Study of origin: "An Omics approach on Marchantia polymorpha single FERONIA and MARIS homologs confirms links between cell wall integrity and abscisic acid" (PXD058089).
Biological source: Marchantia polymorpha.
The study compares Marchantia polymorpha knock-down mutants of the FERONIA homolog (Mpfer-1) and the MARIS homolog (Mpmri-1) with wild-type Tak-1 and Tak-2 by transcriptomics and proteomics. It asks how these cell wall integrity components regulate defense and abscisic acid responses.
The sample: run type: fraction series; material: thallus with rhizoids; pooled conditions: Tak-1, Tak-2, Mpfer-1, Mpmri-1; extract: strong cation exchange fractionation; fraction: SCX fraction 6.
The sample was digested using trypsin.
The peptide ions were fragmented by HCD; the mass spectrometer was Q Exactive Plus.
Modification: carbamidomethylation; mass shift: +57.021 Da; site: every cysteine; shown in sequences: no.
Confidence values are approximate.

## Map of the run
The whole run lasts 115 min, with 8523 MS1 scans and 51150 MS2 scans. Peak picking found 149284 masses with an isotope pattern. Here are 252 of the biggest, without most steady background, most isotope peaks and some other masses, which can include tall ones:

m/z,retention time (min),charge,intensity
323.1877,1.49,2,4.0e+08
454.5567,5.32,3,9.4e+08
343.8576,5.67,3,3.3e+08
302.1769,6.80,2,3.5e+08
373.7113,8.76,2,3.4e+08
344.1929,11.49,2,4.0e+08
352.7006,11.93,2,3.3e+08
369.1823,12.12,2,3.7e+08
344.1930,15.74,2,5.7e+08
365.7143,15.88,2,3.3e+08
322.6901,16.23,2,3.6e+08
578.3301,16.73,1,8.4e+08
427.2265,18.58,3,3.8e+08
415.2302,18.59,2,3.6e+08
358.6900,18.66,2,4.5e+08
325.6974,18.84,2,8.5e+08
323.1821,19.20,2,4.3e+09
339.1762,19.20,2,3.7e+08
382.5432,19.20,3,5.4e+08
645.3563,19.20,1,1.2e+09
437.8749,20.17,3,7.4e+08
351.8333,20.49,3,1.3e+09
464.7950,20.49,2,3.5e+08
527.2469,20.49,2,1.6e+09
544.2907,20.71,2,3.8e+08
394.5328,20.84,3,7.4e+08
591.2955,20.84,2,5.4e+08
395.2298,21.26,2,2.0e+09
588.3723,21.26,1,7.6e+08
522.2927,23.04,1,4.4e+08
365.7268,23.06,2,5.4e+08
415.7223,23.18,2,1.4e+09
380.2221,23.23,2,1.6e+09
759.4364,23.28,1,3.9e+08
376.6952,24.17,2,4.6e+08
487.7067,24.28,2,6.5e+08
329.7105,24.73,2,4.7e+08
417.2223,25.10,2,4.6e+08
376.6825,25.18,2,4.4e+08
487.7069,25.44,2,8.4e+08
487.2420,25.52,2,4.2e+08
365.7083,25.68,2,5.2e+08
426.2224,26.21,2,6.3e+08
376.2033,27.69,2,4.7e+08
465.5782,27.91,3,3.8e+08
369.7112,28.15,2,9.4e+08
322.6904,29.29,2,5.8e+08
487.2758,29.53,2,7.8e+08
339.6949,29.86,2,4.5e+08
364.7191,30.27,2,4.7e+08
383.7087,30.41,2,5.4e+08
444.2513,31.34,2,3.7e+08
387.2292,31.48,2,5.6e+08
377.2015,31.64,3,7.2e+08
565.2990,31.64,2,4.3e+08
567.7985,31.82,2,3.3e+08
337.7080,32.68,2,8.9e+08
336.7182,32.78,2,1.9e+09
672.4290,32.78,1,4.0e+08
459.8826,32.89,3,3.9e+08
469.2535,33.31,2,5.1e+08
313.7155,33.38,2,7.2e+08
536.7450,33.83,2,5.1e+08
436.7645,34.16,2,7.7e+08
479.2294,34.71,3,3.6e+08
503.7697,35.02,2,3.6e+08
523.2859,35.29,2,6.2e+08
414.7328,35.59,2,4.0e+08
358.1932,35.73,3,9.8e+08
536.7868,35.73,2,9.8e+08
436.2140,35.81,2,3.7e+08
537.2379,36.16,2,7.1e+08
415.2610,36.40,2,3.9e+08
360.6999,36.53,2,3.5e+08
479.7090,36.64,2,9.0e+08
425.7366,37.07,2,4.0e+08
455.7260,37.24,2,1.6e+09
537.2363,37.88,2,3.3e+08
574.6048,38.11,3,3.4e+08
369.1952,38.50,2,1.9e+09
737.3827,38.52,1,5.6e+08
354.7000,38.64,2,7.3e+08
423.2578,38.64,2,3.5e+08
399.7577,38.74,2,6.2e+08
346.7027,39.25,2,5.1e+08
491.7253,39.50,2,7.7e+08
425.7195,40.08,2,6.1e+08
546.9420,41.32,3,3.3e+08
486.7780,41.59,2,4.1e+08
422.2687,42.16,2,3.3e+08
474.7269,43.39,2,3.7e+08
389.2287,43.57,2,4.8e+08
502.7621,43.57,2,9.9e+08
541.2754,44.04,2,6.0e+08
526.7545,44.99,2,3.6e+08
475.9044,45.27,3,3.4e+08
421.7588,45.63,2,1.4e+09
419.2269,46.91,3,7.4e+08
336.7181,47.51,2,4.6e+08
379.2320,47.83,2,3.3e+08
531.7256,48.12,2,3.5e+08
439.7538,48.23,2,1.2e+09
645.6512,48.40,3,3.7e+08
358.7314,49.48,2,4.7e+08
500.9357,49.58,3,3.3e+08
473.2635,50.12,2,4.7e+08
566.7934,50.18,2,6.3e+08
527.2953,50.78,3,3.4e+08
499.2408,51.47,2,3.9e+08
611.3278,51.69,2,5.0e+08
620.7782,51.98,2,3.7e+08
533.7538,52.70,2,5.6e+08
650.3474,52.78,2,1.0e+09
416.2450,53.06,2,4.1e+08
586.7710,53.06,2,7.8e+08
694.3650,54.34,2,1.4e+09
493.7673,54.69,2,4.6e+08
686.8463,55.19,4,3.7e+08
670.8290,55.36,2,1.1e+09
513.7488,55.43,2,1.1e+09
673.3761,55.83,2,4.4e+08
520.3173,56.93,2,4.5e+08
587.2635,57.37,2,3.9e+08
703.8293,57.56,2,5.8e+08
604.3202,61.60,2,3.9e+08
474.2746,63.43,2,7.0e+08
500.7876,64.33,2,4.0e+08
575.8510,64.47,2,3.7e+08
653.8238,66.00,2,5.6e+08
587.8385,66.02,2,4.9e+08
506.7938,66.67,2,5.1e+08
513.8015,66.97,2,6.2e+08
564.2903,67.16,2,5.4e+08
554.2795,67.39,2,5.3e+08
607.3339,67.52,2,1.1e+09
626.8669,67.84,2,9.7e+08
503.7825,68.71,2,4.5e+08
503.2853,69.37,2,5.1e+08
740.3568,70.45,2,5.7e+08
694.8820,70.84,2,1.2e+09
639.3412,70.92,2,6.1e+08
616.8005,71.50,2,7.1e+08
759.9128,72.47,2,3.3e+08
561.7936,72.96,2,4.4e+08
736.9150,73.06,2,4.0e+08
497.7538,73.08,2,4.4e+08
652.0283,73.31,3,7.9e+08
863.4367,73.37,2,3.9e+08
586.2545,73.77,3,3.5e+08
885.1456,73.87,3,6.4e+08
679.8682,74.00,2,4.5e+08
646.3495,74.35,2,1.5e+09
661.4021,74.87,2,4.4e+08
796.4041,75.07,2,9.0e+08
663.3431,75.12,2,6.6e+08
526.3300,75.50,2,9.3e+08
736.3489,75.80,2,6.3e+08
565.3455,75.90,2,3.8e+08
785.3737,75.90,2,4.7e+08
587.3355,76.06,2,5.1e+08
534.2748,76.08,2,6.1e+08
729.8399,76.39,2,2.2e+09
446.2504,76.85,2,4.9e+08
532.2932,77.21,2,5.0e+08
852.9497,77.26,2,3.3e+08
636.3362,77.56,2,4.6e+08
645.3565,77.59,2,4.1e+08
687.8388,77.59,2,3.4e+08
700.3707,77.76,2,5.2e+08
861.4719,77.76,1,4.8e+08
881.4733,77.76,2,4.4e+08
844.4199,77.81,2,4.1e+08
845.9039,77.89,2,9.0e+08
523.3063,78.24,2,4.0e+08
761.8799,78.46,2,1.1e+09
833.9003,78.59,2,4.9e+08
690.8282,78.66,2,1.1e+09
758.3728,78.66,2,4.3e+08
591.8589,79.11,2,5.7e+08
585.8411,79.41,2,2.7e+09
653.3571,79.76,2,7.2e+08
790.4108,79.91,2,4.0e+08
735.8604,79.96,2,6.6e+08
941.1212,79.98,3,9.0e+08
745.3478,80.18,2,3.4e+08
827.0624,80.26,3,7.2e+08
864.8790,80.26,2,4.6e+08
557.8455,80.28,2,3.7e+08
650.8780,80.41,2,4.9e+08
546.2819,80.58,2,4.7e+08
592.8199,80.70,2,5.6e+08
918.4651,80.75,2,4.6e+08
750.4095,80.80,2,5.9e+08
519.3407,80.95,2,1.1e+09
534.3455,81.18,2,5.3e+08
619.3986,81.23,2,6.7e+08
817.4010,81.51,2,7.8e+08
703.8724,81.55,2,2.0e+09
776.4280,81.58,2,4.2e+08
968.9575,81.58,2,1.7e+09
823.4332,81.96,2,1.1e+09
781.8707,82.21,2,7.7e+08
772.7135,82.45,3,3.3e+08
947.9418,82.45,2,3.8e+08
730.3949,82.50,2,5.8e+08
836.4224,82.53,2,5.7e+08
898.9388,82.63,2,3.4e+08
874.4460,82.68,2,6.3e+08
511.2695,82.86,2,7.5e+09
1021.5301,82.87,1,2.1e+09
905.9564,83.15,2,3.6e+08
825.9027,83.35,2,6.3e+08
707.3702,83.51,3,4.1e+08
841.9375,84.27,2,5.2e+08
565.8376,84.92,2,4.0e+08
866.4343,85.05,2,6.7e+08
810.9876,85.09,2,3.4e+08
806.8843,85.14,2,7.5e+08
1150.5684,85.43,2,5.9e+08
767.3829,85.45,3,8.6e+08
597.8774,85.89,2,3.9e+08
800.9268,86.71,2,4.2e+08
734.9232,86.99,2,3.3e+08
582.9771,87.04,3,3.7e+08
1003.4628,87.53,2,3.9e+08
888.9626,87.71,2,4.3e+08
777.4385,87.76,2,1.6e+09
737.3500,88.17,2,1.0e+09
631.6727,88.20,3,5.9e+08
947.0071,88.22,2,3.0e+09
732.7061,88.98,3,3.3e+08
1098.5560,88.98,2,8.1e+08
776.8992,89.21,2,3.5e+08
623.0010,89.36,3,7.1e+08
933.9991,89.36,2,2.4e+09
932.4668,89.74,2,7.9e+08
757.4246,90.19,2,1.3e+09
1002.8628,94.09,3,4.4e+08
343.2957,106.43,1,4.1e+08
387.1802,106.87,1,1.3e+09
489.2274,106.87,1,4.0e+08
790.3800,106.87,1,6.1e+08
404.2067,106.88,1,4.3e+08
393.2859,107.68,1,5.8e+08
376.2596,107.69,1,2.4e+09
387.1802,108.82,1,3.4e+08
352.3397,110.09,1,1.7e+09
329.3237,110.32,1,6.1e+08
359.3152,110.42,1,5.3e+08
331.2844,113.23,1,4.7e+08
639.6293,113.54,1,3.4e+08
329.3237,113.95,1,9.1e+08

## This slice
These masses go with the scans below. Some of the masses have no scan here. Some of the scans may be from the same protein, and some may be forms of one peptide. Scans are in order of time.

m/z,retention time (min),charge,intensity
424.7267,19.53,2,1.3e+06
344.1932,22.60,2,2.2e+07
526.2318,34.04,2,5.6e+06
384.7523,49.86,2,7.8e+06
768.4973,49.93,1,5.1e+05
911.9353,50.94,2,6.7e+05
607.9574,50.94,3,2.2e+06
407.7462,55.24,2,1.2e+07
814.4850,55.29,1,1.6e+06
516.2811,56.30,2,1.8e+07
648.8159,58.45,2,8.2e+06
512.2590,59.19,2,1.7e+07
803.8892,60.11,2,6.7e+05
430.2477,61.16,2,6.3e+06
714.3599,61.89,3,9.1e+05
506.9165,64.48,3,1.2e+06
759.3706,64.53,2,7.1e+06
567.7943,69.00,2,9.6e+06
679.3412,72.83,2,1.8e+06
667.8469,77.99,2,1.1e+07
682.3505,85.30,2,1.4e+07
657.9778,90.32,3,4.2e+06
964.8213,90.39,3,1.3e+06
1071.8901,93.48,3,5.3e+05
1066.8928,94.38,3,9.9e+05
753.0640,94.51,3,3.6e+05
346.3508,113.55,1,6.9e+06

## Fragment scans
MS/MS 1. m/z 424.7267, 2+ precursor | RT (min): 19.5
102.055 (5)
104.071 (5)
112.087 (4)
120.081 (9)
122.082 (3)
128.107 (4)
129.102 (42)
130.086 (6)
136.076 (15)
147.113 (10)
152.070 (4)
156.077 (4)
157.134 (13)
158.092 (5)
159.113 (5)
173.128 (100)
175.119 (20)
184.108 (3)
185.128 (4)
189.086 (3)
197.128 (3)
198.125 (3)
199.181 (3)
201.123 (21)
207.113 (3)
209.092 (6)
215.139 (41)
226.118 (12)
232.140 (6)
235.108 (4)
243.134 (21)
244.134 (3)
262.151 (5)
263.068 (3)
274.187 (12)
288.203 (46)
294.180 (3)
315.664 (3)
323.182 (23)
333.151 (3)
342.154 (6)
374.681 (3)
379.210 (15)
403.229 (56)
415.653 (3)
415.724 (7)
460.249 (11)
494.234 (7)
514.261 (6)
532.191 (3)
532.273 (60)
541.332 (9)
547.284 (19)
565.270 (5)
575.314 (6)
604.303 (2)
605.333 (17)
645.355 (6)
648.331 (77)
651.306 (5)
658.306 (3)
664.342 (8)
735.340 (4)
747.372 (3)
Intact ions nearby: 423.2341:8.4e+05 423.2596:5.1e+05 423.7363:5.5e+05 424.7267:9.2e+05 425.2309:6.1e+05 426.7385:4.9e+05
Rank 1: SITSGEVR, probability 99%
Protein: Uncharacterized protein (Mp_1g02700, A0AAF6AKT8)
Fragment matches:
m/z 102.055: immonium E
m/z 112.087: immonium R-NH3
m/z 158.092: y(1)-NH3
m/z 173.128: a(2)
m/z 175.119: y(1)
m/z 189.086: internal-TS
m/z 197.128: internal-IT-H2O
m/z 201.123: b(2)
m/z 215.139: internal-IT
m/z 274.187: y(2)
m/z 315.664: y(6)-H2O++
m/z 403.229: y(3)
m/z 415.724: precursor-H2O++
m/z 460.249: y(4)
m/z 547.284: y(5)
m/z 648.331: y(6)

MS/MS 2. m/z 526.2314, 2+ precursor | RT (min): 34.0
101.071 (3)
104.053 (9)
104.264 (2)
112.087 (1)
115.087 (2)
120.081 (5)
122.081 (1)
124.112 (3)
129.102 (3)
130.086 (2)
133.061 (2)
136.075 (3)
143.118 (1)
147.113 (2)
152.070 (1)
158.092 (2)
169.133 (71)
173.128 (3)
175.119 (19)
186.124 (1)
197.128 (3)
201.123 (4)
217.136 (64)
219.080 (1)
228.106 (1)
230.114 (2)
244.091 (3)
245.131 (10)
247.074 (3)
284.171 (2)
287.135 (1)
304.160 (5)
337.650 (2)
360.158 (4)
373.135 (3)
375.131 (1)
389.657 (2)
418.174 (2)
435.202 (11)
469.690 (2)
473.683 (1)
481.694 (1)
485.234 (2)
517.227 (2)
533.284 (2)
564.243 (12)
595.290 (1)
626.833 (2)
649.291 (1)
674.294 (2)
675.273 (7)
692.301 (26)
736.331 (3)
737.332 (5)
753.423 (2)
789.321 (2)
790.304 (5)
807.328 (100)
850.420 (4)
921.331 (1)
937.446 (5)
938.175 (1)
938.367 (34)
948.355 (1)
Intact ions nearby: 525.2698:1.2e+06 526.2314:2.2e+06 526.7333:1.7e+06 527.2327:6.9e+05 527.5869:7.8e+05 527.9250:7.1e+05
Rank 1: LMDQEMER, probability 99%
Protein: PX domain-containing protein (AXG93_2145s1210, A0A176W022)
Fragment matches:
m/z 101.071: immonium Q
m/z 104.053: immonium M
m/z 112.087: immonium R-NH3
m/z 158.092: y(1)-NH3
m/z 175.119: y(1)
m/z 217.136: a(2)
m/z 219.080: internal-MD-CO
m/z 244.091: internal-DQ
m/z 245.131: b(2)
m/z 247.074: internal-MD
m/z 287.135: y(2)-NH3
m/z 304.160: y(2)
m/z 337.650: y(5)-H2O++
m/z 360.158: b(3)
m/z 373.135: internal-DQE
m/z 375.131: internal-MDQ
m/z 418.174: y(3)-NH3
m/z 435.202: y(3)
m/z 469.690: y(7)++
m/z 517.227: precursor-H2O++
m/z 564.243: y(4)
m/z 674.294: y(5)-H2O
m/z 675.273: y(5)-NH3
m/z 692.301: y(5)
m/z 789.321: y(6)-H2O
m/z 790.304: y(6)-NH3
m/z 807.328: y(6)
m/z 938.367: y(7)

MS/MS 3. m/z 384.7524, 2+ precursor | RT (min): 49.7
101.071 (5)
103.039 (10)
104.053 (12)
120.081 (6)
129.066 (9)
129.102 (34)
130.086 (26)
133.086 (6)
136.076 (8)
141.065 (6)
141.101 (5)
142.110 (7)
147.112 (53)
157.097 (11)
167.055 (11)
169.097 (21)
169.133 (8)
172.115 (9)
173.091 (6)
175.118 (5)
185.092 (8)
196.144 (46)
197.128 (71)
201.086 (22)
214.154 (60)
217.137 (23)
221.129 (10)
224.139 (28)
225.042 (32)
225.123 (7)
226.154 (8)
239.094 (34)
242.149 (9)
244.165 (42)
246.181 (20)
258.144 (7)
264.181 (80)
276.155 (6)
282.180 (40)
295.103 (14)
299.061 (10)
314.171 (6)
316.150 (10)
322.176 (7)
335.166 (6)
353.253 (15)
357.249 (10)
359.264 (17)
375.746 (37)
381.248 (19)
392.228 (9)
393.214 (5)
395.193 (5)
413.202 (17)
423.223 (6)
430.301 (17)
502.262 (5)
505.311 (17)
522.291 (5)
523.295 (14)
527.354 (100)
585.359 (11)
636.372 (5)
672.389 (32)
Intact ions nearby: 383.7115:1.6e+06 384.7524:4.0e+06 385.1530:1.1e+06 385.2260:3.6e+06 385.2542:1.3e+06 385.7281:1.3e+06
Rank 1: QLPALVK, probability 99%
Protein: Cobalamin-independent methionine synthase MetE C-terminal/archaeal domain-containing protein (MARPO_0028s0065, A0A2R6X9I8)
Fragment matches:
m/z 101.071: a(1)
m/z 129.102: y(1)-H2O
m/z 130.086: y(1)-NH3
m/z 141.101: internal-PA-CO
m/z 147.112: y(1)
m/z 169.097: internal-PA
m/z 214.154: a(2)
m/z 224.139: b(2)-H2O
m/z 225.123: b(2)-NH3
m/z 242.149: b(2)
m/z 246.181: y(2)
m/z 264.181: y(5)++
m/z 282.180: internal-LPA
m/z 322.176: b(3)-NH3
m/z 359.264: y(3)
m/z 375.746: precursor-H2O++
m/z 381.248: internal-PALV
m/z 392.228: b(4)-H2O
m/z 393.214: b(4)-NH3
m/z 430.301: y(4)
m/z 505.311: b(5)-H2O
m/z 527.354: y(5)

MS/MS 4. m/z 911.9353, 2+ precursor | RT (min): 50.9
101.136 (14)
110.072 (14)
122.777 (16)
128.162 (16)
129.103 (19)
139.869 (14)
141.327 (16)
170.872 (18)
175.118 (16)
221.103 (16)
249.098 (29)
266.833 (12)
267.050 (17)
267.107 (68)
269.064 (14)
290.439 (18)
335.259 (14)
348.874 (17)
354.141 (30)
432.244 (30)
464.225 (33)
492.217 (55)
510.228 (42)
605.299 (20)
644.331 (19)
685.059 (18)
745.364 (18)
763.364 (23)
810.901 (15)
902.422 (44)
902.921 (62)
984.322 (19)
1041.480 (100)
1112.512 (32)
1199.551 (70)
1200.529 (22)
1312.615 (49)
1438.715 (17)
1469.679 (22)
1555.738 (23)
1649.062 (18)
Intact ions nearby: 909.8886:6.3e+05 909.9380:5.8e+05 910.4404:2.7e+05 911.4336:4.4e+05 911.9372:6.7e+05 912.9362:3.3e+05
Rank 1: EHSGVLSAPENGPDGLDK selected as M+1, probability 90%
Protein: Uncharacterized protein (AXG93_4010s1000, A0A176VIM7)
Fragment matches:
m/z 110.072: immonium H
m/z 129.103: y(1)-H2O
m/z 249.098: b(2)-H2O
m/z 267.107: b(2)
m/z 354.141: b(3)
m/z 432.244: y(4)
m/z 492.217: b(5)-H2O
m/z 510.228: b(5)
m/z 605.299: b(6)-H2O
m/z 644.331: y(6)
m/z 763.364: b(8)-H2O
m/z 902.422: precursor-H2O++
m/z 902.921: precursor-NH3++
m/z 1041.480: y(10)
m/z 1112.512: y(11)
m/z 1199.551: y(12)
m/z 1312.615: y(13)
m/z 1555.738: y(16)

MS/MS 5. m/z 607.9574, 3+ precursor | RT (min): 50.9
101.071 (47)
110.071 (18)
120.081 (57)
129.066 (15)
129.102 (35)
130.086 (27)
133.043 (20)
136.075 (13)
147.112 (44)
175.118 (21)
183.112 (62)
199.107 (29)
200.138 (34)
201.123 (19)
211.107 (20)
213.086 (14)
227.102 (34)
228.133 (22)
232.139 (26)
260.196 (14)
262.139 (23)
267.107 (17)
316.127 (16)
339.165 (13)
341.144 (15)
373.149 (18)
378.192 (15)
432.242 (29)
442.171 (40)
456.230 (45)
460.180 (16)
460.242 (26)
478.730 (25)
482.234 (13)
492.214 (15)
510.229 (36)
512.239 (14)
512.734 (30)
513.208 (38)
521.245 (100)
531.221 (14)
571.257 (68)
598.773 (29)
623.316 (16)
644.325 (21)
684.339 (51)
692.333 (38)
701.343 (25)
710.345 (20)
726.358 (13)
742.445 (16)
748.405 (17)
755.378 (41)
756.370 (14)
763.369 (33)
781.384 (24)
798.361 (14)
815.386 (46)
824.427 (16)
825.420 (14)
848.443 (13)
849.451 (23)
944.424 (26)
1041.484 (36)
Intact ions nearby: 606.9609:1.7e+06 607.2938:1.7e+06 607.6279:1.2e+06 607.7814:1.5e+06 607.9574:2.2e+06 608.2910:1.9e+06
Rank 1: EHSGVLSAPENGPDGLDK, probability 99%
Protein: Uncharacterized protein (AXG93_4010s1000, A0A176VIM7)
Fragment matches:
m/z 110.071: immonium H
m/z 129.102: y(1)-H2O
m/z 130.086: y(1)-NH3
m/z 147.112: y(1)
m/z 262.139: y(2)
m/z 267.107: b(2)
m/z 341.144: internal-PEN
m/z 432.242: y(4)
m/z 482.234: a(5)
m/z 492.214: b(5)-H2O
m/z 510.229: b(5)
m/z 512.239: y(10)-H2O++
m/z 512.734: y(10)-NH3++
m/z 521.245: y(10)++
m/z 623.316: b(6)
m/z 644.325: y(6)
m/z 692.333: b(7)-H2O
m/z 701.343: y(7)
m/z 710.345: b(7)
m/z 726.358: y(15)-NH3++
m/z 763.369: b(8)-H2O
m/z 781.384: b(8)
m/z 798.361: y(8)-NH3
m/z 815.386: y(8)
m/z 944.424: y(9)
m/z 1041.484: y(10)

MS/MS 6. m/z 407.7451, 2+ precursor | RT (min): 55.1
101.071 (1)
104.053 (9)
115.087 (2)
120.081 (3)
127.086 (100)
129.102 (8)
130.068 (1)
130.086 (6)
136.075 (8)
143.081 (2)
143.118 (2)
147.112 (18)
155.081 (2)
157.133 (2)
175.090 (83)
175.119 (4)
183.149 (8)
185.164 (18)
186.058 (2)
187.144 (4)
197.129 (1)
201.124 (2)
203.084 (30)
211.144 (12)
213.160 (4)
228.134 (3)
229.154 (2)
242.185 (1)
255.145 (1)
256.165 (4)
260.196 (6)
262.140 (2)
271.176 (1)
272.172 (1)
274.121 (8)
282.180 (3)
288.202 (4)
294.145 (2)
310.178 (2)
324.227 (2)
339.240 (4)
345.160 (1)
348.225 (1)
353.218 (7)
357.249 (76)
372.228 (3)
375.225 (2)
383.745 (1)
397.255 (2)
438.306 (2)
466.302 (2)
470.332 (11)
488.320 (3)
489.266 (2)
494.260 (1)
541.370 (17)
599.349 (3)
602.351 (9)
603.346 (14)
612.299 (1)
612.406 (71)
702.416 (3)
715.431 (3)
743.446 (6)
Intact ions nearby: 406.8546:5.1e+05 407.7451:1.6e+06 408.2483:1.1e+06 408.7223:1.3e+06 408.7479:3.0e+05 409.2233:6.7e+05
Rank 1: AMAALPLK, probability 99%
Protein: Cobalamin-independent methionine synthase MetE C-terminal/archaeal domain-containing protein (MARPO_0028s0065, A0A2R6X9I8)
Fragment matches:
m/z 104.053: immonium M
m/z 115.087: internal-AA-CO
m/z 129.102: y(1)-H2O
m/z 130.086: y(1)-NH3
m/z 143.081: internal-AA
m/z 147.112: y(1)
m/z 175.090: a(2)
m/z 183.149: internal-LP-CO
m/z 203.084: b(2)
m/z 211.144: internal-LP
m/z 242.185: y(2)-H2O
m/z 256.165: internal-AAL
m/z 260.196: y(2)
m/z 274.121: b(3)
m/z 282.180: internal-ALP
m/z 324.227: internal-LPL
m/z 339.240: y(3)-H2O
m/z 345.160: b(4)
m/z 353.218: internal-AALP
m/z 357.249: y(3)
m/z 372.228: y(7)++
m/z 470.332: y(4)
m/z 541.370: y(5)
m/z 612.406: y(6)
m/z 743.446: y(7)

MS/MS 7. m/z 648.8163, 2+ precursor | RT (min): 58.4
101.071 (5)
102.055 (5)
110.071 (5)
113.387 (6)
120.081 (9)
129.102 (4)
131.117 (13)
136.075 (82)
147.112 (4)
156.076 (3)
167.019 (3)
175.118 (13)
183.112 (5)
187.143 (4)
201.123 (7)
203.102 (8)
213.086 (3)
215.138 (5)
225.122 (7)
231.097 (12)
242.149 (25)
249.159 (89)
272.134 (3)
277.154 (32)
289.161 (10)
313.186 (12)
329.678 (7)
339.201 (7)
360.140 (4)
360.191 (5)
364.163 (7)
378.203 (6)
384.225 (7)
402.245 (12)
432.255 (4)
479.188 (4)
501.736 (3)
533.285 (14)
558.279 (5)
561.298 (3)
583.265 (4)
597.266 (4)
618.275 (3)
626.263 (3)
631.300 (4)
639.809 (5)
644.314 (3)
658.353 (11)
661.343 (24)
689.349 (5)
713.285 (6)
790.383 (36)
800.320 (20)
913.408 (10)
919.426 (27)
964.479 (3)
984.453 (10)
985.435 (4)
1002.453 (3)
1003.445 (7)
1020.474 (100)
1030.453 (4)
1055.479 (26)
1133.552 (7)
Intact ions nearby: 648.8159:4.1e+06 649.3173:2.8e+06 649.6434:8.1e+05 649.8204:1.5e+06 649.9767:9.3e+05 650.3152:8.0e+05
Rank 1: LQAAISSFDCGK, probability 99%
Protein: Cobalamin-independent methionine synthase MetE C-terminal/archaeal domain-containing protein (MARPO_0028s0065, A0A2R6X9I8)
Fragment matches:
m/z 101.071: immonium Q
m/z 120.081: immonium F
m/z 129.102: y(1)-H2O
m/z 147.112: y(1)
m/z 225.122: b(2)-NH3
m/z 242.149: b(2)
m/z 313.186: b(3)
m/z 364.163: y(3)
m/z 384.225: b(4)
m/z 479.188: y(4)
m/z 583.265: y(11)-H2O++
m/z 626.263: y(5)
m/z 639.809: precursor-H2O++
m/z 713.285: y(6)
m/z 800.320: y(7)
m/z 913.408: y(8)
m/z 984.453: y(9)
m/z 1055.479: y(10)
Another precursor seems to contribute: YLTEEQMLNR (2+), giving y(1) 175.118, b(2) 277.154, y(2) 289.161, b(3) 378.203, y(3) 402.245, y(4) 533.285, y(5) 661.343, y(6) 790.383, y(7) 919.426, y(8) 1020.474, y(9) 1133.552

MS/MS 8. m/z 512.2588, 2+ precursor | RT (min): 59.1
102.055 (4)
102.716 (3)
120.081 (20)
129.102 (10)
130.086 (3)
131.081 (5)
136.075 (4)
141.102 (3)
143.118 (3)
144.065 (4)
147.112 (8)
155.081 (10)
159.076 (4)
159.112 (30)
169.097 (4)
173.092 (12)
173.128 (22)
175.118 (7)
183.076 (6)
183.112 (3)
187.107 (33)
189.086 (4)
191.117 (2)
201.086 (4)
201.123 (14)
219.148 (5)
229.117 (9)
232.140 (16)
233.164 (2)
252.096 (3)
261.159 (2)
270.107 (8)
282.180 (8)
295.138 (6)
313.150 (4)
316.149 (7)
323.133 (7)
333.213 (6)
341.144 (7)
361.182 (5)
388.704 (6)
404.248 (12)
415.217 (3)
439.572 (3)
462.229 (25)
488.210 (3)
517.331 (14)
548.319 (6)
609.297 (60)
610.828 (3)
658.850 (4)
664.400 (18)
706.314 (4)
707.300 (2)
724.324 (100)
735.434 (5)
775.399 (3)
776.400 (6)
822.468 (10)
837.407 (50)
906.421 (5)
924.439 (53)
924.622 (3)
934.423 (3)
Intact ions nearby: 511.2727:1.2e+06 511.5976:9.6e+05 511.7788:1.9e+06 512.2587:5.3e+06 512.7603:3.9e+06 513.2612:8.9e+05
Rank 1: VSIDFTEGR, probability 99%
Protein: Cobalamin-independent methionine synthase MetE C-terminal/archaeal domain-containing protein (MARPO_0028s0065, A0A2R6X9I8)
Fragment matches:
m/z 102.055: immonium E
m/z 120.081: immonium F
m/z 159.112: a(2)
m/z 169.097: b(2)-H2O
m/z 173.128: internal-SI-CO
m/z 175.118: y(1)
m/z 183.112: internal-SI-H2O
m/z 187.107: b(2)
m/z 201.123: internal-SI
m/z 229.117: internal-ID
m/z 232.140: y(2)
m/z 282.180: b(3)-H2O
m/z 316.149: internal-SID
m/z 361.182: y(3)
m/z 415.217: b(4)
m/z 462.229: y(4)
m/z 609.297: y(5)
m/z 706.314: y(6)-H2O
m/z 707.300: y(6)-NH3
m/z 724.324: y(6)
m/z 837.407: y(7)
m/z 906.421: y(8)-H2O
m/z 924.439: y(8)

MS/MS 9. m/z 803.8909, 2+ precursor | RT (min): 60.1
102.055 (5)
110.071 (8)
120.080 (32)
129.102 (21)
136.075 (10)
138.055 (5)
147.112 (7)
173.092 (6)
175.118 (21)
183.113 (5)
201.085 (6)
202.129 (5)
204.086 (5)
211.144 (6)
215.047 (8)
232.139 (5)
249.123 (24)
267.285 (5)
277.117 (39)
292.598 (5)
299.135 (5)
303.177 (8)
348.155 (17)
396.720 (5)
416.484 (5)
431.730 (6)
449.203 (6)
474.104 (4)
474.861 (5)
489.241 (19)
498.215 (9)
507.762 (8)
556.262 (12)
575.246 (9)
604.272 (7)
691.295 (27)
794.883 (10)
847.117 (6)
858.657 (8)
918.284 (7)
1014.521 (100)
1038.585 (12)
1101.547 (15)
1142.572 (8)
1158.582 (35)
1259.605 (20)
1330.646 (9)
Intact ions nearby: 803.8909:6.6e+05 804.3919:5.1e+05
Rank 1: FEATGSPIISDGEQR, probability 99%
Protein: Cobalamin-independent methionine synthase MetE C-terminal/archaeal domain-containing protein (MARPO_0028s0065, A0A2R6X9I8)
Fragment matches:
m/z 102.055: immonium E
m/z 120.080: immonium F
m/z 173.092: internal-AT
m/z 175.118: y(1)
m/z 201.085: internal-EA
m/z 211.144: internal-PI
m/z 249.123: a(2)
m/z 277.117: b(2)
m/z 303.177: y(2)
m/z 348.155: b(3)
m/z 449.203: b(4)
m/z 489.241: y(4)
m/z 507.762: y(9)++
m/z 575.246: b(6)-H2O
m/z 604.272: y(5)
m/z 691.295: y(6)
m/z 794.883: precursor-H2O++
m/z 1014.521: y(9)
m/z 1101.547: y(10)
m/z 1158.582: y(11)
m/z 1259.605: y(12)
m/z 1330.646: y(13)

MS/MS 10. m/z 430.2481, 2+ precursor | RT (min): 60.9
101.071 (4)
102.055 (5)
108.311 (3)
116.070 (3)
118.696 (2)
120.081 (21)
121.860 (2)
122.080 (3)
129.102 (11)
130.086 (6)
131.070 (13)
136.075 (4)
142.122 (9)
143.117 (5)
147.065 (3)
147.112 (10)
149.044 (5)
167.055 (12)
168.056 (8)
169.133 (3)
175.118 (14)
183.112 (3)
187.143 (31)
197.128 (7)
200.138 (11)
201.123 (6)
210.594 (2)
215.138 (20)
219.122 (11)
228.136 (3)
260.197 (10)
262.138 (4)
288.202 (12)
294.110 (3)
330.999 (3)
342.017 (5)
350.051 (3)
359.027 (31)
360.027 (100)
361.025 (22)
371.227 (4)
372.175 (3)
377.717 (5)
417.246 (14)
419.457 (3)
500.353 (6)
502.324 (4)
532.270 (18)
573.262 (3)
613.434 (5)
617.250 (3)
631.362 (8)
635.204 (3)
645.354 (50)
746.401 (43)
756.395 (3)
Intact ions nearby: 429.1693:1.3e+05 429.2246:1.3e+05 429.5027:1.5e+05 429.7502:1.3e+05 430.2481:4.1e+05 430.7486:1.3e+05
Rank 1: ITLDELR, probability 99%
Protein: Cobalamin-independent methionine synthase MetE C-terminal/archaeal domain-containing protein (MARPO_0028s0065, A0A2R6X9I8)
Fragment matches:
m/z 102.055: immonium E
m/z 175.118: y(1)
m/z 187.143: a(2)
m/z 197.128: b(2)-H2O
m/z 215.138: b(2)
m/z 288.202: y(2)
m/z 417.246: y(3)
m/z 532.270: y(4)
m/z 645.354: y(5)
m/z 746.401: y(6)

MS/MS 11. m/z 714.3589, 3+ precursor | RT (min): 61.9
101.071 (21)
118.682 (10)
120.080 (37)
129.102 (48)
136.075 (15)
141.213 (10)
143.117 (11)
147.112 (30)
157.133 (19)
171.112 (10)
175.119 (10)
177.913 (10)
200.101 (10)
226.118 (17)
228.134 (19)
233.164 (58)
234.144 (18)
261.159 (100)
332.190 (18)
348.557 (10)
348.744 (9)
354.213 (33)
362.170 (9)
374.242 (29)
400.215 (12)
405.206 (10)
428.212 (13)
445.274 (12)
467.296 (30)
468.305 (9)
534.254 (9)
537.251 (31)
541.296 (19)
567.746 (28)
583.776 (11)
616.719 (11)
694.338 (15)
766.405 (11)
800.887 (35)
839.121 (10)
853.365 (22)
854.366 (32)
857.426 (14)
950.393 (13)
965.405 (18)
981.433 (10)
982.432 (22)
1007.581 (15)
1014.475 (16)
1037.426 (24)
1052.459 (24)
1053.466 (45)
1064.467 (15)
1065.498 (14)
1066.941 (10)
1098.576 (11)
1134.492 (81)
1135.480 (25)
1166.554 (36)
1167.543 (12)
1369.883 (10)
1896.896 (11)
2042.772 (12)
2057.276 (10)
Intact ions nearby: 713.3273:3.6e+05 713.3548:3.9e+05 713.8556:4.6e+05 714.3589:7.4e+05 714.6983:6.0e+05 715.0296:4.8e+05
Rank 1: LGGAELPQKIPSSDDVENGSK, probability 99%
Protein: Uncharacterized protein (Mp_1g02700, A0AAF6AKT8)
Fragment matches:
m/z 101.071: immonium Q
m/z 129.102: y(1)-H2O
m/z 143.117: a(2)
m/z 147.112: y(1)
m/z 171.112: b(2)
m/z 228.134: b(3)
m/z 234.144: y(2)
m/z 354.213: internal-PQK
m/z 400.215: a(5)
m/z 405.206: y(4)
m/z 428.212: b(5)
m/z 467.296: internal-LPQK
m/z 534.254: y(5)
m/z 541.296: b(6)
m/z 567.746: y(11)++
m/z 766.405: b(8)
m/z 800.887: y(15)++
m/z 857.426: y(16)++
m/z 950.393: y(9)
m/z 1007.581: b(10)
m/z 1014.475: y(20)++
m/z 1037.426: y(10)
m/z 1134.492: y(11)
m/z 1896.896: y(18)-NH3

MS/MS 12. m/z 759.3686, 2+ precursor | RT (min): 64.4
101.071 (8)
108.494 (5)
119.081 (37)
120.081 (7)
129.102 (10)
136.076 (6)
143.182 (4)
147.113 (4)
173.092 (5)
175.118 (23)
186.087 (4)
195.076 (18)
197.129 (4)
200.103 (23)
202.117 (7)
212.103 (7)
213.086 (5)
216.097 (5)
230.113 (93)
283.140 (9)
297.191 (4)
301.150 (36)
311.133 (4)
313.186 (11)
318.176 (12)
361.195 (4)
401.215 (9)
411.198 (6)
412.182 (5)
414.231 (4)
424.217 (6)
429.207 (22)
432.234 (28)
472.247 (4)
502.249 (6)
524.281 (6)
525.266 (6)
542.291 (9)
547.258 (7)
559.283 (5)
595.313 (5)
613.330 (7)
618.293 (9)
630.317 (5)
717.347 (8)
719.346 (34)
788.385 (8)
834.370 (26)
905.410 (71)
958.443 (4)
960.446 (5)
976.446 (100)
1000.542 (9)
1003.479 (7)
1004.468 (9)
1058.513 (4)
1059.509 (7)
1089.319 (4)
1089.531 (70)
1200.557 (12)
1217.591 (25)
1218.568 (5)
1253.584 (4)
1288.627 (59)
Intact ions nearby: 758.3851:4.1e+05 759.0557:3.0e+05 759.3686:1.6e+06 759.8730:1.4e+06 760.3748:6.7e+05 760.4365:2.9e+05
Rank 1: TQAQLAADTADAWR, probability 99%
Protein: PX domain-containing protein (AXG93_2145s1210, A0A176W022)
Fragment matches:
m/z 101.071: immonium Q
m/z 173.092: internal-TA
m/z 175.118: y(1)
m/z 200.103: internal-QA
m/z 202.117: a(2)
m/z 212.103: b(2)-H2O
m/z 213.086: b(2)-NH3
m/z 230.113: b(2)
m/z 283.140: b(3)-H2O
m/z 301.150: b(3)
m/z 313.186: internal-AQL
m/z 361.195: y(2)
m/z 401.215: a(4)
m/z 411.198: b(4)-H2O
m/z 412.182: b(4)-NH3
m/z 429.207: b(4)
m/z 432.234: y(3)
m/z 524.281: b(5)-H2O
m/z 525.266: b(5)-NH3
m/z 542.291: b(5)
m/z 547.258: y(4)
m/z 595.313: b(6)-H2O
m/z 613.330: b(6)
m/z 618.293: y(5)
m/z 719.346: y(6)
m/z 834.370: y(7)
m/z 905.410: y(8)
m/z 958.443: y(9)-H2O
m/z 976.446: y(9)
m/z 1089.531: y(10)
m/z 1200.557: y(11)-NH3
m/z 1217.591: y(11)
m/z 1288.627: y(12)

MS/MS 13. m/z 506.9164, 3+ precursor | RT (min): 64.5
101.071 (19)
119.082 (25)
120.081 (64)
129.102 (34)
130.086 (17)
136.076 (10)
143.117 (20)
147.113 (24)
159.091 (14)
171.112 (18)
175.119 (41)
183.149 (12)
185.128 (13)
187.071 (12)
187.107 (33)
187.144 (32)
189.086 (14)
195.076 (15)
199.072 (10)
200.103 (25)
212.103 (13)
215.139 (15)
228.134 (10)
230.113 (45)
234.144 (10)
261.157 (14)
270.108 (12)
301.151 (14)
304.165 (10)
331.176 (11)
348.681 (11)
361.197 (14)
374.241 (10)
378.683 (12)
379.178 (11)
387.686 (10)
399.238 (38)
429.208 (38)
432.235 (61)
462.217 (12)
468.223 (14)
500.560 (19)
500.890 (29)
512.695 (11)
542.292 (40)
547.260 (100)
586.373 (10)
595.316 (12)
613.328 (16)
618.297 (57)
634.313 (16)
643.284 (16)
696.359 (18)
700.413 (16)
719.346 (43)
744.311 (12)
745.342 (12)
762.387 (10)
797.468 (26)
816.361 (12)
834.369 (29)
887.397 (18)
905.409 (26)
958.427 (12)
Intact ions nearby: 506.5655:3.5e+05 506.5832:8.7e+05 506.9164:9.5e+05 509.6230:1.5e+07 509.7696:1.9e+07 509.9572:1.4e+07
Rank 1: TQAQLAADTADAWR selected as M+1, probability 99%
Protein: PX domain-containing protein (AXG93_2145s1210, A0A176W022)
Fragment matches:
m/z 101.071: immonium Q
m/z 159.091: immonium W
m/z 175.119: y(1)
m/z 185.128: internal-LA
m/z 187.071: internal-AD
m/z 200.103: internal-QA
m/z 212.103: b(2)-H2O
m/z 230.113: b(2)
m/z 301.151: b(3)
m/z 361.197: y(2)
m/z 429.208: b(4)
m/z 432.235: y(3)
m/z 542.292: b(5)
m/z 547.260: y(4)
m/z 595.316: b(6)-H2O
m/z 613.328: b(6)
m/z 618.297: y(5)
m/z 719.346: y(6)
m/z 816.361: y(7)-H2O
m/z 834.369: y(7)
m/z 887.397: y(8)-H2O
m/z 905.409: y(8)
m/z 958.427: y(9)-H2O

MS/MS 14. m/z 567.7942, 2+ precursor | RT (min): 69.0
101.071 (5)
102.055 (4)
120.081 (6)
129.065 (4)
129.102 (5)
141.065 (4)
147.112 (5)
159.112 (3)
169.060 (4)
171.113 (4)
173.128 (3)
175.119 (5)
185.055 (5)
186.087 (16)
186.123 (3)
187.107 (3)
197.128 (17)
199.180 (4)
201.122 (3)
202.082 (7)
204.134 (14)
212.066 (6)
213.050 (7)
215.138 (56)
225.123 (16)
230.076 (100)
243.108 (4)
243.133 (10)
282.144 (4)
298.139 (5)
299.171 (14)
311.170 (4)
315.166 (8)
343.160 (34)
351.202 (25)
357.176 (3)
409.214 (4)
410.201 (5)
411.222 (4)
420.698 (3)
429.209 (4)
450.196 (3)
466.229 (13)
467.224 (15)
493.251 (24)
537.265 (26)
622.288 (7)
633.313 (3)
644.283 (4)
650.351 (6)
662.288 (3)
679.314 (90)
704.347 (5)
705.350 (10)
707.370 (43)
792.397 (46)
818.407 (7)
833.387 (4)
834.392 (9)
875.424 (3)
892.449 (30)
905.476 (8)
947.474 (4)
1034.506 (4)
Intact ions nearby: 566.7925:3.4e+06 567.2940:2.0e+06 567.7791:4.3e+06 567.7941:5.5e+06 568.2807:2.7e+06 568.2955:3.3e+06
Rank 1: ELGQGLADFGK, probability 99%
Protein: PX domain-containing protein (AXG93_2145s1210, A0A176W022)
Fragment matches:
m/z 101.071: immonium Q
m/z 102.055: a(1)
m/z 120.081: immonium F
m/z 129.102: y(1)-H2O
m/z 147.112: y(1)
m/z 186.123: y(2)-H2O
m/z 187.107: y(2)-NH3
m/z 204.134: y(2)
m/z 215.138: a(2)
m/z 225.123: b(2)-H2O
m/z 243.108: internal-GQG
m/z 243.133: b(2)
m/z 282.144: b(3)-H2O
m/z 299.171: internal-LGQ
m/z 351.202: y(3)
m/z 357.176: internal-GLAD
m/z 409.214: y(8)-H2O++
m/z 410.201: b(4)-H2O
m/z 466.229: y(4)
m/z 467.224: b(5)-H2O
m/z 537.265: y(5)
m/z 650.351: y(6)
m/z 707.370: y(7)
m/z 818.407: y(8)-NH3
m/z 875.424: y(9)-NH3
m/z 892.449: y(9)
Another precursor seems to contribute: DNLLGEGGFGR (2+), giving y(1) 175.119, b(2) 230.076, b(3) 343.160, y(5) 493.251, y(7) 679.314, y(8) 792.397, y(9) 905.476

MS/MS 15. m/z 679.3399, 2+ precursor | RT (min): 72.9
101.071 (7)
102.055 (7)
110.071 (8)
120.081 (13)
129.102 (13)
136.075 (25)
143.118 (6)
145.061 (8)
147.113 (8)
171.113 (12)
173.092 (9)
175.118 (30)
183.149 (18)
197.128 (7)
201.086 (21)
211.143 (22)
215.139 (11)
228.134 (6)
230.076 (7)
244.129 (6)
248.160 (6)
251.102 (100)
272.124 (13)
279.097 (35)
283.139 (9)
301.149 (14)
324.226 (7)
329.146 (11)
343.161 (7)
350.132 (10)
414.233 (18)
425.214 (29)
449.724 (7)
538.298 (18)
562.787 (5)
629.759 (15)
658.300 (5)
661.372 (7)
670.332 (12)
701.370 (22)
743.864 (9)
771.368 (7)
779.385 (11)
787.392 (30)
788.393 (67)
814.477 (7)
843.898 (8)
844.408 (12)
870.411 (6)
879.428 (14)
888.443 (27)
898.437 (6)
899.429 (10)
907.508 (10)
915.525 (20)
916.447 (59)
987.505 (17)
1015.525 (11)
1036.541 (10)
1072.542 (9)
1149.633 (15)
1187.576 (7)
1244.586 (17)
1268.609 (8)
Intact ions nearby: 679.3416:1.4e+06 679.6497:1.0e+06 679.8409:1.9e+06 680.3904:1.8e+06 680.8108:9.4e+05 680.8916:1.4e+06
Rank 1: LGN(deam)GVQSYISYR, probability 99%
Protein: PX domain-containing protein (AXG93_2145s1210, A0A176W022)
Fragment matches:
m/z 101.071: immonium Q
m/z 136.075: immonium Y
m/z 143.118: a(2)
m/z 171.113: b(2)
m/z 175.118: y(1)
m/z 230.076: internal-GN(deam)G
m/z 272.124: internal-N(deam)GV
m/z 329.146: internal-GN(deam)GV
m/z 343.161: b(4)
m/z 425.214: y(3)
m/z 449.724: y(7)-H2O++
m/z 538.298: y(4)
m/z 670.332: precursor-H2O++
m/z 771.368: y(6)-NH3
m/z 788.393: y(6)
m/z 898.437: y(7)-H2O
m/z 899.429: y(7)-NH3
m/z 916.447: y(7)
m/z 1015.525: y(8)
m/z 1072.542: y(9)
m/z 1187.576: y(10)
m/z 1244.586: y(11)

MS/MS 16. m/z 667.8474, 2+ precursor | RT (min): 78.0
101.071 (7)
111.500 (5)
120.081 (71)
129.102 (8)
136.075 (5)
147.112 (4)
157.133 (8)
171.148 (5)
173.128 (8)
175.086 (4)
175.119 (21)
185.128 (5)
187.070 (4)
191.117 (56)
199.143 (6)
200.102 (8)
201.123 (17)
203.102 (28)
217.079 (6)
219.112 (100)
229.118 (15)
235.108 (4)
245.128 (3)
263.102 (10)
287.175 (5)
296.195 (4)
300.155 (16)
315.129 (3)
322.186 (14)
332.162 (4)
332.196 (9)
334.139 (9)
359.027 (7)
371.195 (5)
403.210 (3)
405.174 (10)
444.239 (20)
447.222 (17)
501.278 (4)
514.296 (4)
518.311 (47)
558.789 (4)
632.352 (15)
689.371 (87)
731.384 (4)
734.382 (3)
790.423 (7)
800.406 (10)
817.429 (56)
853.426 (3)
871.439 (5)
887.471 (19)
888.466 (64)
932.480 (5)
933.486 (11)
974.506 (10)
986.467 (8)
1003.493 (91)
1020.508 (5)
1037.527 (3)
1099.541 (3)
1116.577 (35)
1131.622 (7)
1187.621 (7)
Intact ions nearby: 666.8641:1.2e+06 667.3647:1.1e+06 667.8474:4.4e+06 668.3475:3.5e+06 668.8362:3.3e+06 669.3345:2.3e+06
Rank 1: FALDAQGNPVFR, probability 99%
Protein: DUF2470 domain-containing protein (Mp_1g03280, A0AAF6AL14)
Fragment matches:
m/z 101.071: immonium Q
m/z 120.081: immonium F
m/z 157.133: internal-AL-CO
m/z 175.119: y(1)
m/z 185.128: internal-AL
m/z 187.070: internal-DA
m/z 191.117: a(2)
m/z 200.102: internal-AQ
m/z 201.123: internal-LD-CO
m/z 219.112: b(2)
m/z 229.118: internal-LD
m/z 300.155: internal-ALD
m/z 315.129: internal-DAQ
m/z 322.186: y(2)
m/z 332.196: b(3)
m/z 447.222: b(4)
m/z 501.278: y(4)-NH3
m/z 518.311: y(4)
m/z 558.789: y(10)++
m/z 632.352: y(5)
m/z 689.371: y(6)
m/z 800.406: y(7)-NH3
m/z 817.429: y(7)
m/z 871.439: y(8)-NH3
m/z 888.466: y(8)
m/z 986.467: y(9)-NH3
m/z 1003.493: y(9)
m/z 1099.541: y(10)-NH3
m/z 1116.577: y(10)
m/z 1187.621: y(11)

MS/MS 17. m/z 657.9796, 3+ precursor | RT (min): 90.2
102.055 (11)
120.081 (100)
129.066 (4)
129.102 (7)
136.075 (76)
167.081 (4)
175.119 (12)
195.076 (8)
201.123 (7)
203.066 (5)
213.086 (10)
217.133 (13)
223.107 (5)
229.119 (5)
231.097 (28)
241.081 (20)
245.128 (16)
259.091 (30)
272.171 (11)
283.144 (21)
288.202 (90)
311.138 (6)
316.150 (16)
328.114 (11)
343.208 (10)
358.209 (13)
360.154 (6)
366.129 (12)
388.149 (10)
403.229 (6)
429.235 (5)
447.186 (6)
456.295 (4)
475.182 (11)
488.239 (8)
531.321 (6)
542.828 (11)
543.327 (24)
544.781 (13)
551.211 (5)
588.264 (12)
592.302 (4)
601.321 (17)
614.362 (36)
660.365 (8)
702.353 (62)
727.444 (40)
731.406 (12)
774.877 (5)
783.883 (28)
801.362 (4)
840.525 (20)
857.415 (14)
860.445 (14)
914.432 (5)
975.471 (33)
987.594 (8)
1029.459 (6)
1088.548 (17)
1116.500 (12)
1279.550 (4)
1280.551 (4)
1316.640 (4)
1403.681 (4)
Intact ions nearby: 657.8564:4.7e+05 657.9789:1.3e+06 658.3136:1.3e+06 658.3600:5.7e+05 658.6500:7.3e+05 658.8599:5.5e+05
Rank 1: EEFYSDLLDEAEKDIR, probability 99%
Protein: Cobalamin-independent methionine synthase MetE C-terminal/archaeal domain-containing protein (MARPO_0028s0065, A0A2R6X9I8)
Fragment matches:
m/z 102.055: a(1)
m/z 120.081: immonium F
m/z 136.075: immonium Y
m/z 175.119: y(1)
m/z 201.123: internal-DL-CO
m/z 203.066: internal-SD
m/z 229.119: internal-DL
m/z 231.097: a(2)
m/z 241.081: b(2)-H2O
m/z 259.091: b(2)
m/z 283.144: internal-FY-CO
m/z 288.202: y(2)
m/z 311.138: internal-FY
m/z 316.150: internal-SDL
m/z 366.129: internal-YSD
m/z 388.149: b(3)-H2O
m/z 403.229: y(3)
m/z 429.235: internal-SDLL
m/z 488.239: y(8)++
m/z 531.321: y(4)
m/z 544.781: y(9)++
m/z 551.211: b(4)-H2O
m/z 601.321: y(10)++
m/z 660.365: y(5)
m/z 702.353: y(12)++
m/z 731.406: y(6)
m/z 774.877: y(13)-H2O++
m/z 783.883: y(13)++
m/z 857.415: y(14)++
m/z 860.445: y(7)
m/z 975.471: y(8)
m/z 1088.548: y(9)

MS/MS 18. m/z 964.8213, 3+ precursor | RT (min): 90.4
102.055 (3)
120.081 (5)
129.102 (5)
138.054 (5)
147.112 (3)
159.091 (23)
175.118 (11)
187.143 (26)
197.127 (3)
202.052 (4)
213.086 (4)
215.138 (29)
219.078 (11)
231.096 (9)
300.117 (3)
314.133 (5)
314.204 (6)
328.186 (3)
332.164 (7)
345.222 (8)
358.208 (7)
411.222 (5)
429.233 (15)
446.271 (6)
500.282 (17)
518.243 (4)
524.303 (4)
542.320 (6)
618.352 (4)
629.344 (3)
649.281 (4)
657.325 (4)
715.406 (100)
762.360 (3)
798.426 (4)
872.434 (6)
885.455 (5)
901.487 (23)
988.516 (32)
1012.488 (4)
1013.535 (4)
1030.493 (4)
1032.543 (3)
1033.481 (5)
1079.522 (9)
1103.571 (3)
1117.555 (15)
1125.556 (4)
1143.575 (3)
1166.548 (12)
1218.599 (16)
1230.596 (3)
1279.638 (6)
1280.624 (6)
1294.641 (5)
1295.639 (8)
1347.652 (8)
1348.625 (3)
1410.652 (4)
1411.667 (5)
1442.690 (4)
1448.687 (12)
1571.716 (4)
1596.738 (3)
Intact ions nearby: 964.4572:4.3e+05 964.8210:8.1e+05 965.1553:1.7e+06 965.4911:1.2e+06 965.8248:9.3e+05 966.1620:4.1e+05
Rank 1: TIVDISNEGTLSTLTETESWPTATAVR, probability 99%
Protein: DUF2470 domain-containing protein (Mp_1g03280, A0AAF6AL14)
Fragment matches:
m/z 102.055: immonium E
m/z 159.091: immonium W
m/z 175.118: y(1)
m/z 187.143: a(2)
m/z 197.127: b(2)-H2O
m/z 213.086: internal-TE-H2O
m/z 215.138: b(2)
m/z 231.096: internal-TE
m/z 314.204: b(3)
m/z 328.186: internal-IVD
m/z 345.222: y(3)
m/z 358.208: y(7)++
m/z 411.222: b(4)-H2O
m/z 429.233: b(4)
m/z 446.271: y(4)
m/z 500.282: y(5)-NH3
m/z 524.303: b(5)-H2O
m/z 542.320: b(5)
m/z 618.352: y(6)
m/z 629.344: b(6)
m/z 715.406: y(7)
m/z 872.434: b(8)
m/z 901.487: y(8)
m/z 988.516: y(9)
m/z 1012.488: b(10)-H2O
m/z 1030.493: b(10)
m/z 1117.555: y(10)
m/z 1125.556: b(11)-H2O
m/z 1143.575: b(11)
m/z 1218.599: y(11)
m/z 1230.596: b(12)
m/z 1347.652: y(12)
m/z 1448.687: y(13)

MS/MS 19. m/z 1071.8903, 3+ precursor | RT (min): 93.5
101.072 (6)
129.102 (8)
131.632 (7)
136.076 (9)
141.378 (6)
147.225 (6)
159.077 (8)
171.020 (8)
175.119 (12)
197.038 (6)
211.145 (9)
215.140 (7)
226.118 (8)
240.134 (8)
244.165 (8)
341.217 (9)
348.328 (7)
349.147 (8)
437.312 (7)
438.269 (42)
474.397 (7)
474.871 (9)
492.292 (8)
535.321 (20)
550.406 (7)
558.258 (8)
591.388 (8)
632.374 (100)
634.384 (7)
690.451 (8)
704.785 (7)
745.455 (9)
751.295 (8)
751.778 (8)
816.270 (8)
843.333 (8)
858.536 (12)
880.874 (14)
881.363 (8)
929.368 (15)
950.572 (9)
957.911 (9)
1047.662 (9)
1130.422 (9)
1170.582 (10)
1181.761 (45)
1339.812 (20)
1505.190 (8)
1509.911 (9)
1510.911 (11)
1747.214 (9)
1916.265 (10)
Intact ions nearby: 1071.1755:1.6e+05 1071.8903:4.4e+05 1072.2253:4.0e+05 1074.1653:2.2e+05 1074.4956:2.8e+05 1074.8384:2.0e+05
Rank 1: SDM(ox)HDDVLNSSSSQIAGLGTPLLLLPPPPPK selected as M+1, probability 85%; else SDMH(ox)DDVLNSSSSQIAGLGTPLLLLPPPPPK selected as M+1, probability 5%
The site of the modification is ambiguous.
Protein: Uncharacterized protein (AXG93_4010s1000, A0A176VIM7)
Fragment matches for the leading candidate:
m/z 101.072: immonium Q
m/z 129.102: y(1)-H2O
m/z 159.077: internal-GT
m/z 211.145: internal-PL
m/z 244.165: y(2)
m/z 341.217: y(3)
m/z 437.312: internal-PLLL
m/z 438.269: y(4)
m/z 535.321: y(5)
m/z 591.388: y(11)++
m/z 632.374: y(6)
m/z 745.455: y(7)
m/z 751.295: b(14)-H2O++
m/z 751.778: b(14)-NH3++
m/z 816.270: b(7)
m/z 858.536: y(8)
m/z 880.874: b(17)++
m/z 929.368: b(8)
m/z 1130.422: b(10)
m/z 1181.761: y(11)
m/z 1339.812: y(13)
m/z 1509.911: y(15)
m/z 1510.911: y(15) M+1

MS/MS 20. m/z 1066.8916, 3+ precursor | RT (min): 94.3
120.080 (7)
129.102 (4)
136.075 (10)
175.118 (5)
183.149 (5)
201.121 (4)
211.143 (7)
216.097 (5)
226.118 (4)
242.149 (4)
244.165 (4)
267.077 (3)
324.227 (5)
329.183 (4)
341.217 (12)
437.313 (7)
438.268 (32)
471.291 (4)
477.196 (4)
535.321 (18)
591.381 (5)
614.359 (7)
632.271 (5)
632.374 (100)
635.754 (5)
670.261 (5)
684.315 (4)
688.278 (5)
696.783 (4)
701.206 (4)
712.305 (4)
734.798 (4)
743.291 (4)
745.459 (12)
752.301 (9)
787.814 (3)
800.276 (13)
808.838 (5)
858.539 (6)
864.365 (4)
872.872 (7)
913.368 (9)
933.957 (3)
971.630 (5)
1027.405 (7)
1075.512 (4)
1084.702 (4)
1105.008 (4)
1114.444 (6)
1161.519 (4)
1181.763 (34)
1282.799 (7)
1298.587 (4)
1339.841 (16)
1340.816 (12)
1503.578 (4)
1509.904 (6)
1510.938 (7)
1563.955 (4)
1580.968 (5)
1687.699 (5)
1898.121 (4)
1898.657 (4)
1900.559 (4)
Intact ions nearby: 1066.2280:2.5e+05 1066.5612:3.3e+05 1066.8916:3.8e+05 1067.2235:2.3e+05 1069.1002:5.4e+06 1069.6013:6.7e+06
Rank 1: SDMHDDVLNSSSSQIAGLGTPLLLLPPPPPK selected as M+2, probability 99%
Protein: Uncharacterized protein (AXG93_4010s1000, A0A176VIM7)
Fragment matches:
m/z 129.102: y(1)-H2O
m/z 183.149: internal-PL-CO
m/z 211.143: internal-PL
m/z 216.097: internal-SQ
m/z 242.149: internal-QI
m/z 244.165: y(2)
m/z 324.227: internal-PLL
m/z 329.183: internal-SQI
m/z 341.217: y(3)
m/z 437.313: internal-PLLL
m/z 438.268: y(4)
m/z 535.321: y(5)
m/z 591.381: y(11)++
m/z 632.374: y(6)
m/z 635.754: b(12)-H2O++
m/z 688.278: b(13)++
m/z 701.206: b(6)
m/z 743.291: b(14)-H2O++
m/z 745.459: y(7)
m/z 752.301: b(14)++
m/z 800.276: b(7)
m/z 808.838: b(15)++
m/z 858.539: y(8)
m/z 864.365: b(17)-NH3++
m/z 872.872: b(17)++
m/z 913.368: b(8)
m/z 971.630: y(9)
m/z 1027.405: b(9)
m/z 1084.702: y(10)
m/z 1105.008: b(22)-NH3++
m/z 1114.444: b(10)
m/z 1181.763: y(11)
m/z 1282.799: y(12)
m/z 1339.841: y(13)
m/z 1503.578: b(14)
m/z 1509.904: y(15)
m/z 1563.955: y(16)-NH3
m/z 1580.968: y(16)
m/z 1687.699: b(16)

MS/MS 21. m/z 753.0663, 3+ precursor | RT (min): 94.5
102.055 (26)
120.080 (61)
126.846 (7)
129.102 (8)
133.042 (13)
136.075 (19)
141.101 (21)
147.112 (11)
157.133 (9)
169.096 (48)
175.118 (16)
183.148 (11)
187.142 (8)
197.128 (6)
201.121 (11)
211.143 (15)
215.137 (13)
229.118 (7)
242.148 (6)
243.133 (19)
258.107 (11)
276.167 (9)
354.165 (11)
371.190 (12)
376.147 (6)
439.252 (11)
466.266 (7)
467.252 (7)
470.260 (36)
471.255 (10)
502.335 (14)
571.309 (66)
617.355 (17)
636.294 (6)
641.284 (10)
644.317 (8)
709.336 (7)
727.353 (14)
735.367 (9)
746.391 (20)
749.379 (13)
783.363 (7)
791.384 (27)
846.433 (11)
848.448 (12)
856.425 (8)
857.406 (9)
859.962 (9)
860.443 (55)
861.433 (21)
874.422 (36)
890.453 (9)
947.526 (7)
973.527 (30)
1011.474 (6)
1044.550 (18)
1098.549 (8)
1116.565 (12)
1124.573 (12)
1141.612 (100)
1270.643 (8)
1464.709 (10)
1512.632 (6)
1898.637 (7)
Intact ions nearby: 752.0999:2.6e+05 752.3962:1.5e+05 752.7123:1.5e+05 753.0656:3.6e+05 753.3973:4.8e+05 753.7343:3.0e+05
Rank 1: QELLEGGFLEPAINEDLLTR, probability 90%
Protein: Uncharacterized protein (Mp_1g02700, A0AAF6AKT8)
Fragment matches:
m/z 102.055: immonium E
m/z 120.080: immonium F
m/z 141.101: internal-PA-CO
m/z 169.096: internal-PA
m/z 175.118: y(1)
m/z 187.142: internal-LT-CO
m/z 197.128: internal-LT-H2O
m/z 201.121: internal-DL-CO
m/z 215.137: internal-LT
m/z 229.118: internal-DL
m/z 243.133: internal-EL
m/z 258.107: b(2)
m/z 276.167: y(2)
m/z 354.165: b(3)-NH3
m/z 371.190: b(3)
m/z 466.266: b(4)-H2O
m/z 467.252: b(4)-NH3
m/z 502.335: y(4)
m/z 571.309: y(10)++
m/z 617.355: y(5)
m/z 709.336: b(7)-H2O
m/z 727.353: b(7)
m/z 746.391: y(6)
m/z 846.433: a(8)
m/z 856.425: b(8)-H2O
m/z 857.406: b(8)-NH3
m/z 860.443: y(7)
m/z 874.422: b(8)
m/z 973.527: y(8)
m/z 1044.550: y(9)
m/z 1098.549: b(10)-H2O
m/z 1116.565: b(10)
m/z 1124.573: y(10)-NH3
m/z 1141.612: y(10)
m/z 1270.643: y(11)

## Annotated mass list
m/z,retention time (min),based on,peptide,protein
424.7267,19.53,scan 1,SITSGEVR,Uncharacterized protein (A0AAF6AKT8)
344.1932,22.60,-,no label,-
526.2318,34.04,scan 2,LMDQEMER,PX domain-containing protein (A0A176W022)
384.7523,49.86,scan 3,QLPALVK,Cobalamin-independent methionine synthase MetE C-terminal/archaeal domain-containing protein (A0A2R6X9I8)
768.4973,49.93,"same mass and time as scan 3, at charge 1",QLPALVK,Cobalamin-independent methionine synthase MetE C-terminal/archaeal domain-containing protein (A0A2R6X9I8)
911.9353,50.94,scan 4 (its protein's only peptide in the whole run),EHSGVLSAPENGPDGLDK selected as M+1,Uncharacterized protein (A0A176VIM7) (rests on one peptide)
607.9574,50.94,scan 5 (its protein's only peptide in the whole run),EHSGVLSAPENGPDGLDK,Uncharacterized protein (A0A176VIM7) (rests on one peptide)
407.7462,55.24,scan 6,AMAALPLK,Cobalamin-independent methionine synthase MetE C-terminal/archaeal domain-containing protein (A0A2R6X9I8)
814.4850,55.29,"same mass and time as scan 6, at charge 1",AMAALPLK,Cobalamin-independent methionine synthase MetE C-terminal/archaeal domain-containing protein (A0A2R6X9I8)
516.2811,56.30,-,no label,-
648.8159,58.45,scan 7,LQAAISSFDCGK,Cobalamin-independent methionine synthase MetE C-terminal/archaeal domain-containing protein (A0A2R6X9I8)
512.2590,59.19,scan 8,VSIDFTEGR,Cobalamin-independent methionine synthase MetE C-terminal/archaeal domain-containing protein (A0A2R6X9I8)
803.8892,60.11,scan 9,FEATGSPIISDGEQR,Cobalamin-independent methionine synthase MetE C-terminal/archaeal domain-containing protein (A0A2R6X9I8)
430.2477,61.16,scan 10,ITLDELR,Cobalamin-independent methionine synthase MetE C-terminal/archaeal domain-containing protein (A0A2R6X9I8)
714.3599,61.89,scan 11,LGGAELPQKIPSSDDVENGSK,Uncharacterized protein (A0AAF6AKT8)
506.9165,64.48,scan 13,TQAQLAADTADAWR selected as M+1,PX domain-containing protein (A0A176W022)
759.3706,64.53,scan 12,TQAQLAADTADAWR,PX domain-containing protein (A0A176W022)
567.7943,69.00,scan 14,ELGQGLADFGK,PX domain-containing protein (A0A176W022)
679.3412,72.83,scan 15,LGN(deam)GVQSYISYR,PX domain-containing protein (A0A176W022)
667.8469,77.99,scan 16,FALDAQGNPVFR,DUF2470 domain-containing protein (A0AAF6AL14)
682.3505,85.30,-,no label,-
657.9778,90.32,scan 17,EEFYSDLLDEAEKDIR,Cobalamin-independent methionine synthase MetE C-terminal/archaeal domain-containing protein (A0A2R6X9I8)
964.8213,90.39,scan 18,TIVDISNEGTLSTLTETESWPTATAVR,DUF2470 domain-containing protein (A0AAF6AL14)
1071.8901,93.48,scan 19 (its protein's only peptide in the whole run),SDM(ox)HDDVLNSSSSQIAGLGTPLLLLPPPPPK selected as M+1 (site uncertain),Uncharacterized protein (A0A176VIM7) (rests on one peptide)
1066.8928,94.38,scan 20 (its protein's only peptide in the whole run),SDMHDDVLNSSSSQIAGLGTPLLLLPPPPPK selected as M+2,Uncharacterized protein (A0A176VIM7) (rests on one peptide)
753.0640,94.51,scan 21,QELLEGGFLEPAINEDLLTR,Uncharacterized protein (A0AAF6AKT8)
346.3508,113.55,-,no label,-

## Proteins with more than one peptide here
- Scans 1, 11 and 21: 3 peptides of Uncharacterized protein (Mp_1g02700, A0AAF6AKT8). These scans cover residues 970-989, 2785-2805 and 3493-3500 of its 3727 residues.
- Scans 2, 12, 13, 14 and 15: 4 peptides of PX domain-containing protein (AXG93_2145s1210, A0A176W022). These scans cover residues 43-54, 229-239, 379-386 and 405-418 of its 439 residues.
- Scans 3, 6, 7, 8, 9, 10 and 17: 7 peptides of Cobalamin-independent methionine synthase MetE C-terminal/archaeal domain-containing protein (MARPO_0028s0065, A0A2R6X9I8). These scans cover residues 20-38, 52-66, 105-111, 129-136, 161-176 and 186-194 of its 383 residues.
- Scans 4, 5, 19 and 20: 2 peptides of Uncharacterized protein (AXG93_4010s1000, A0A176VIM7). These scans cover residues 425-442 and 534-564 of its 1317 residues.
- Scans 16 and 18: 2 peptides of DUF2470 domain-containing protein (Mp_1g03280, A0AAF6AL14). These scans cover residues 110-148 of its 360 residues.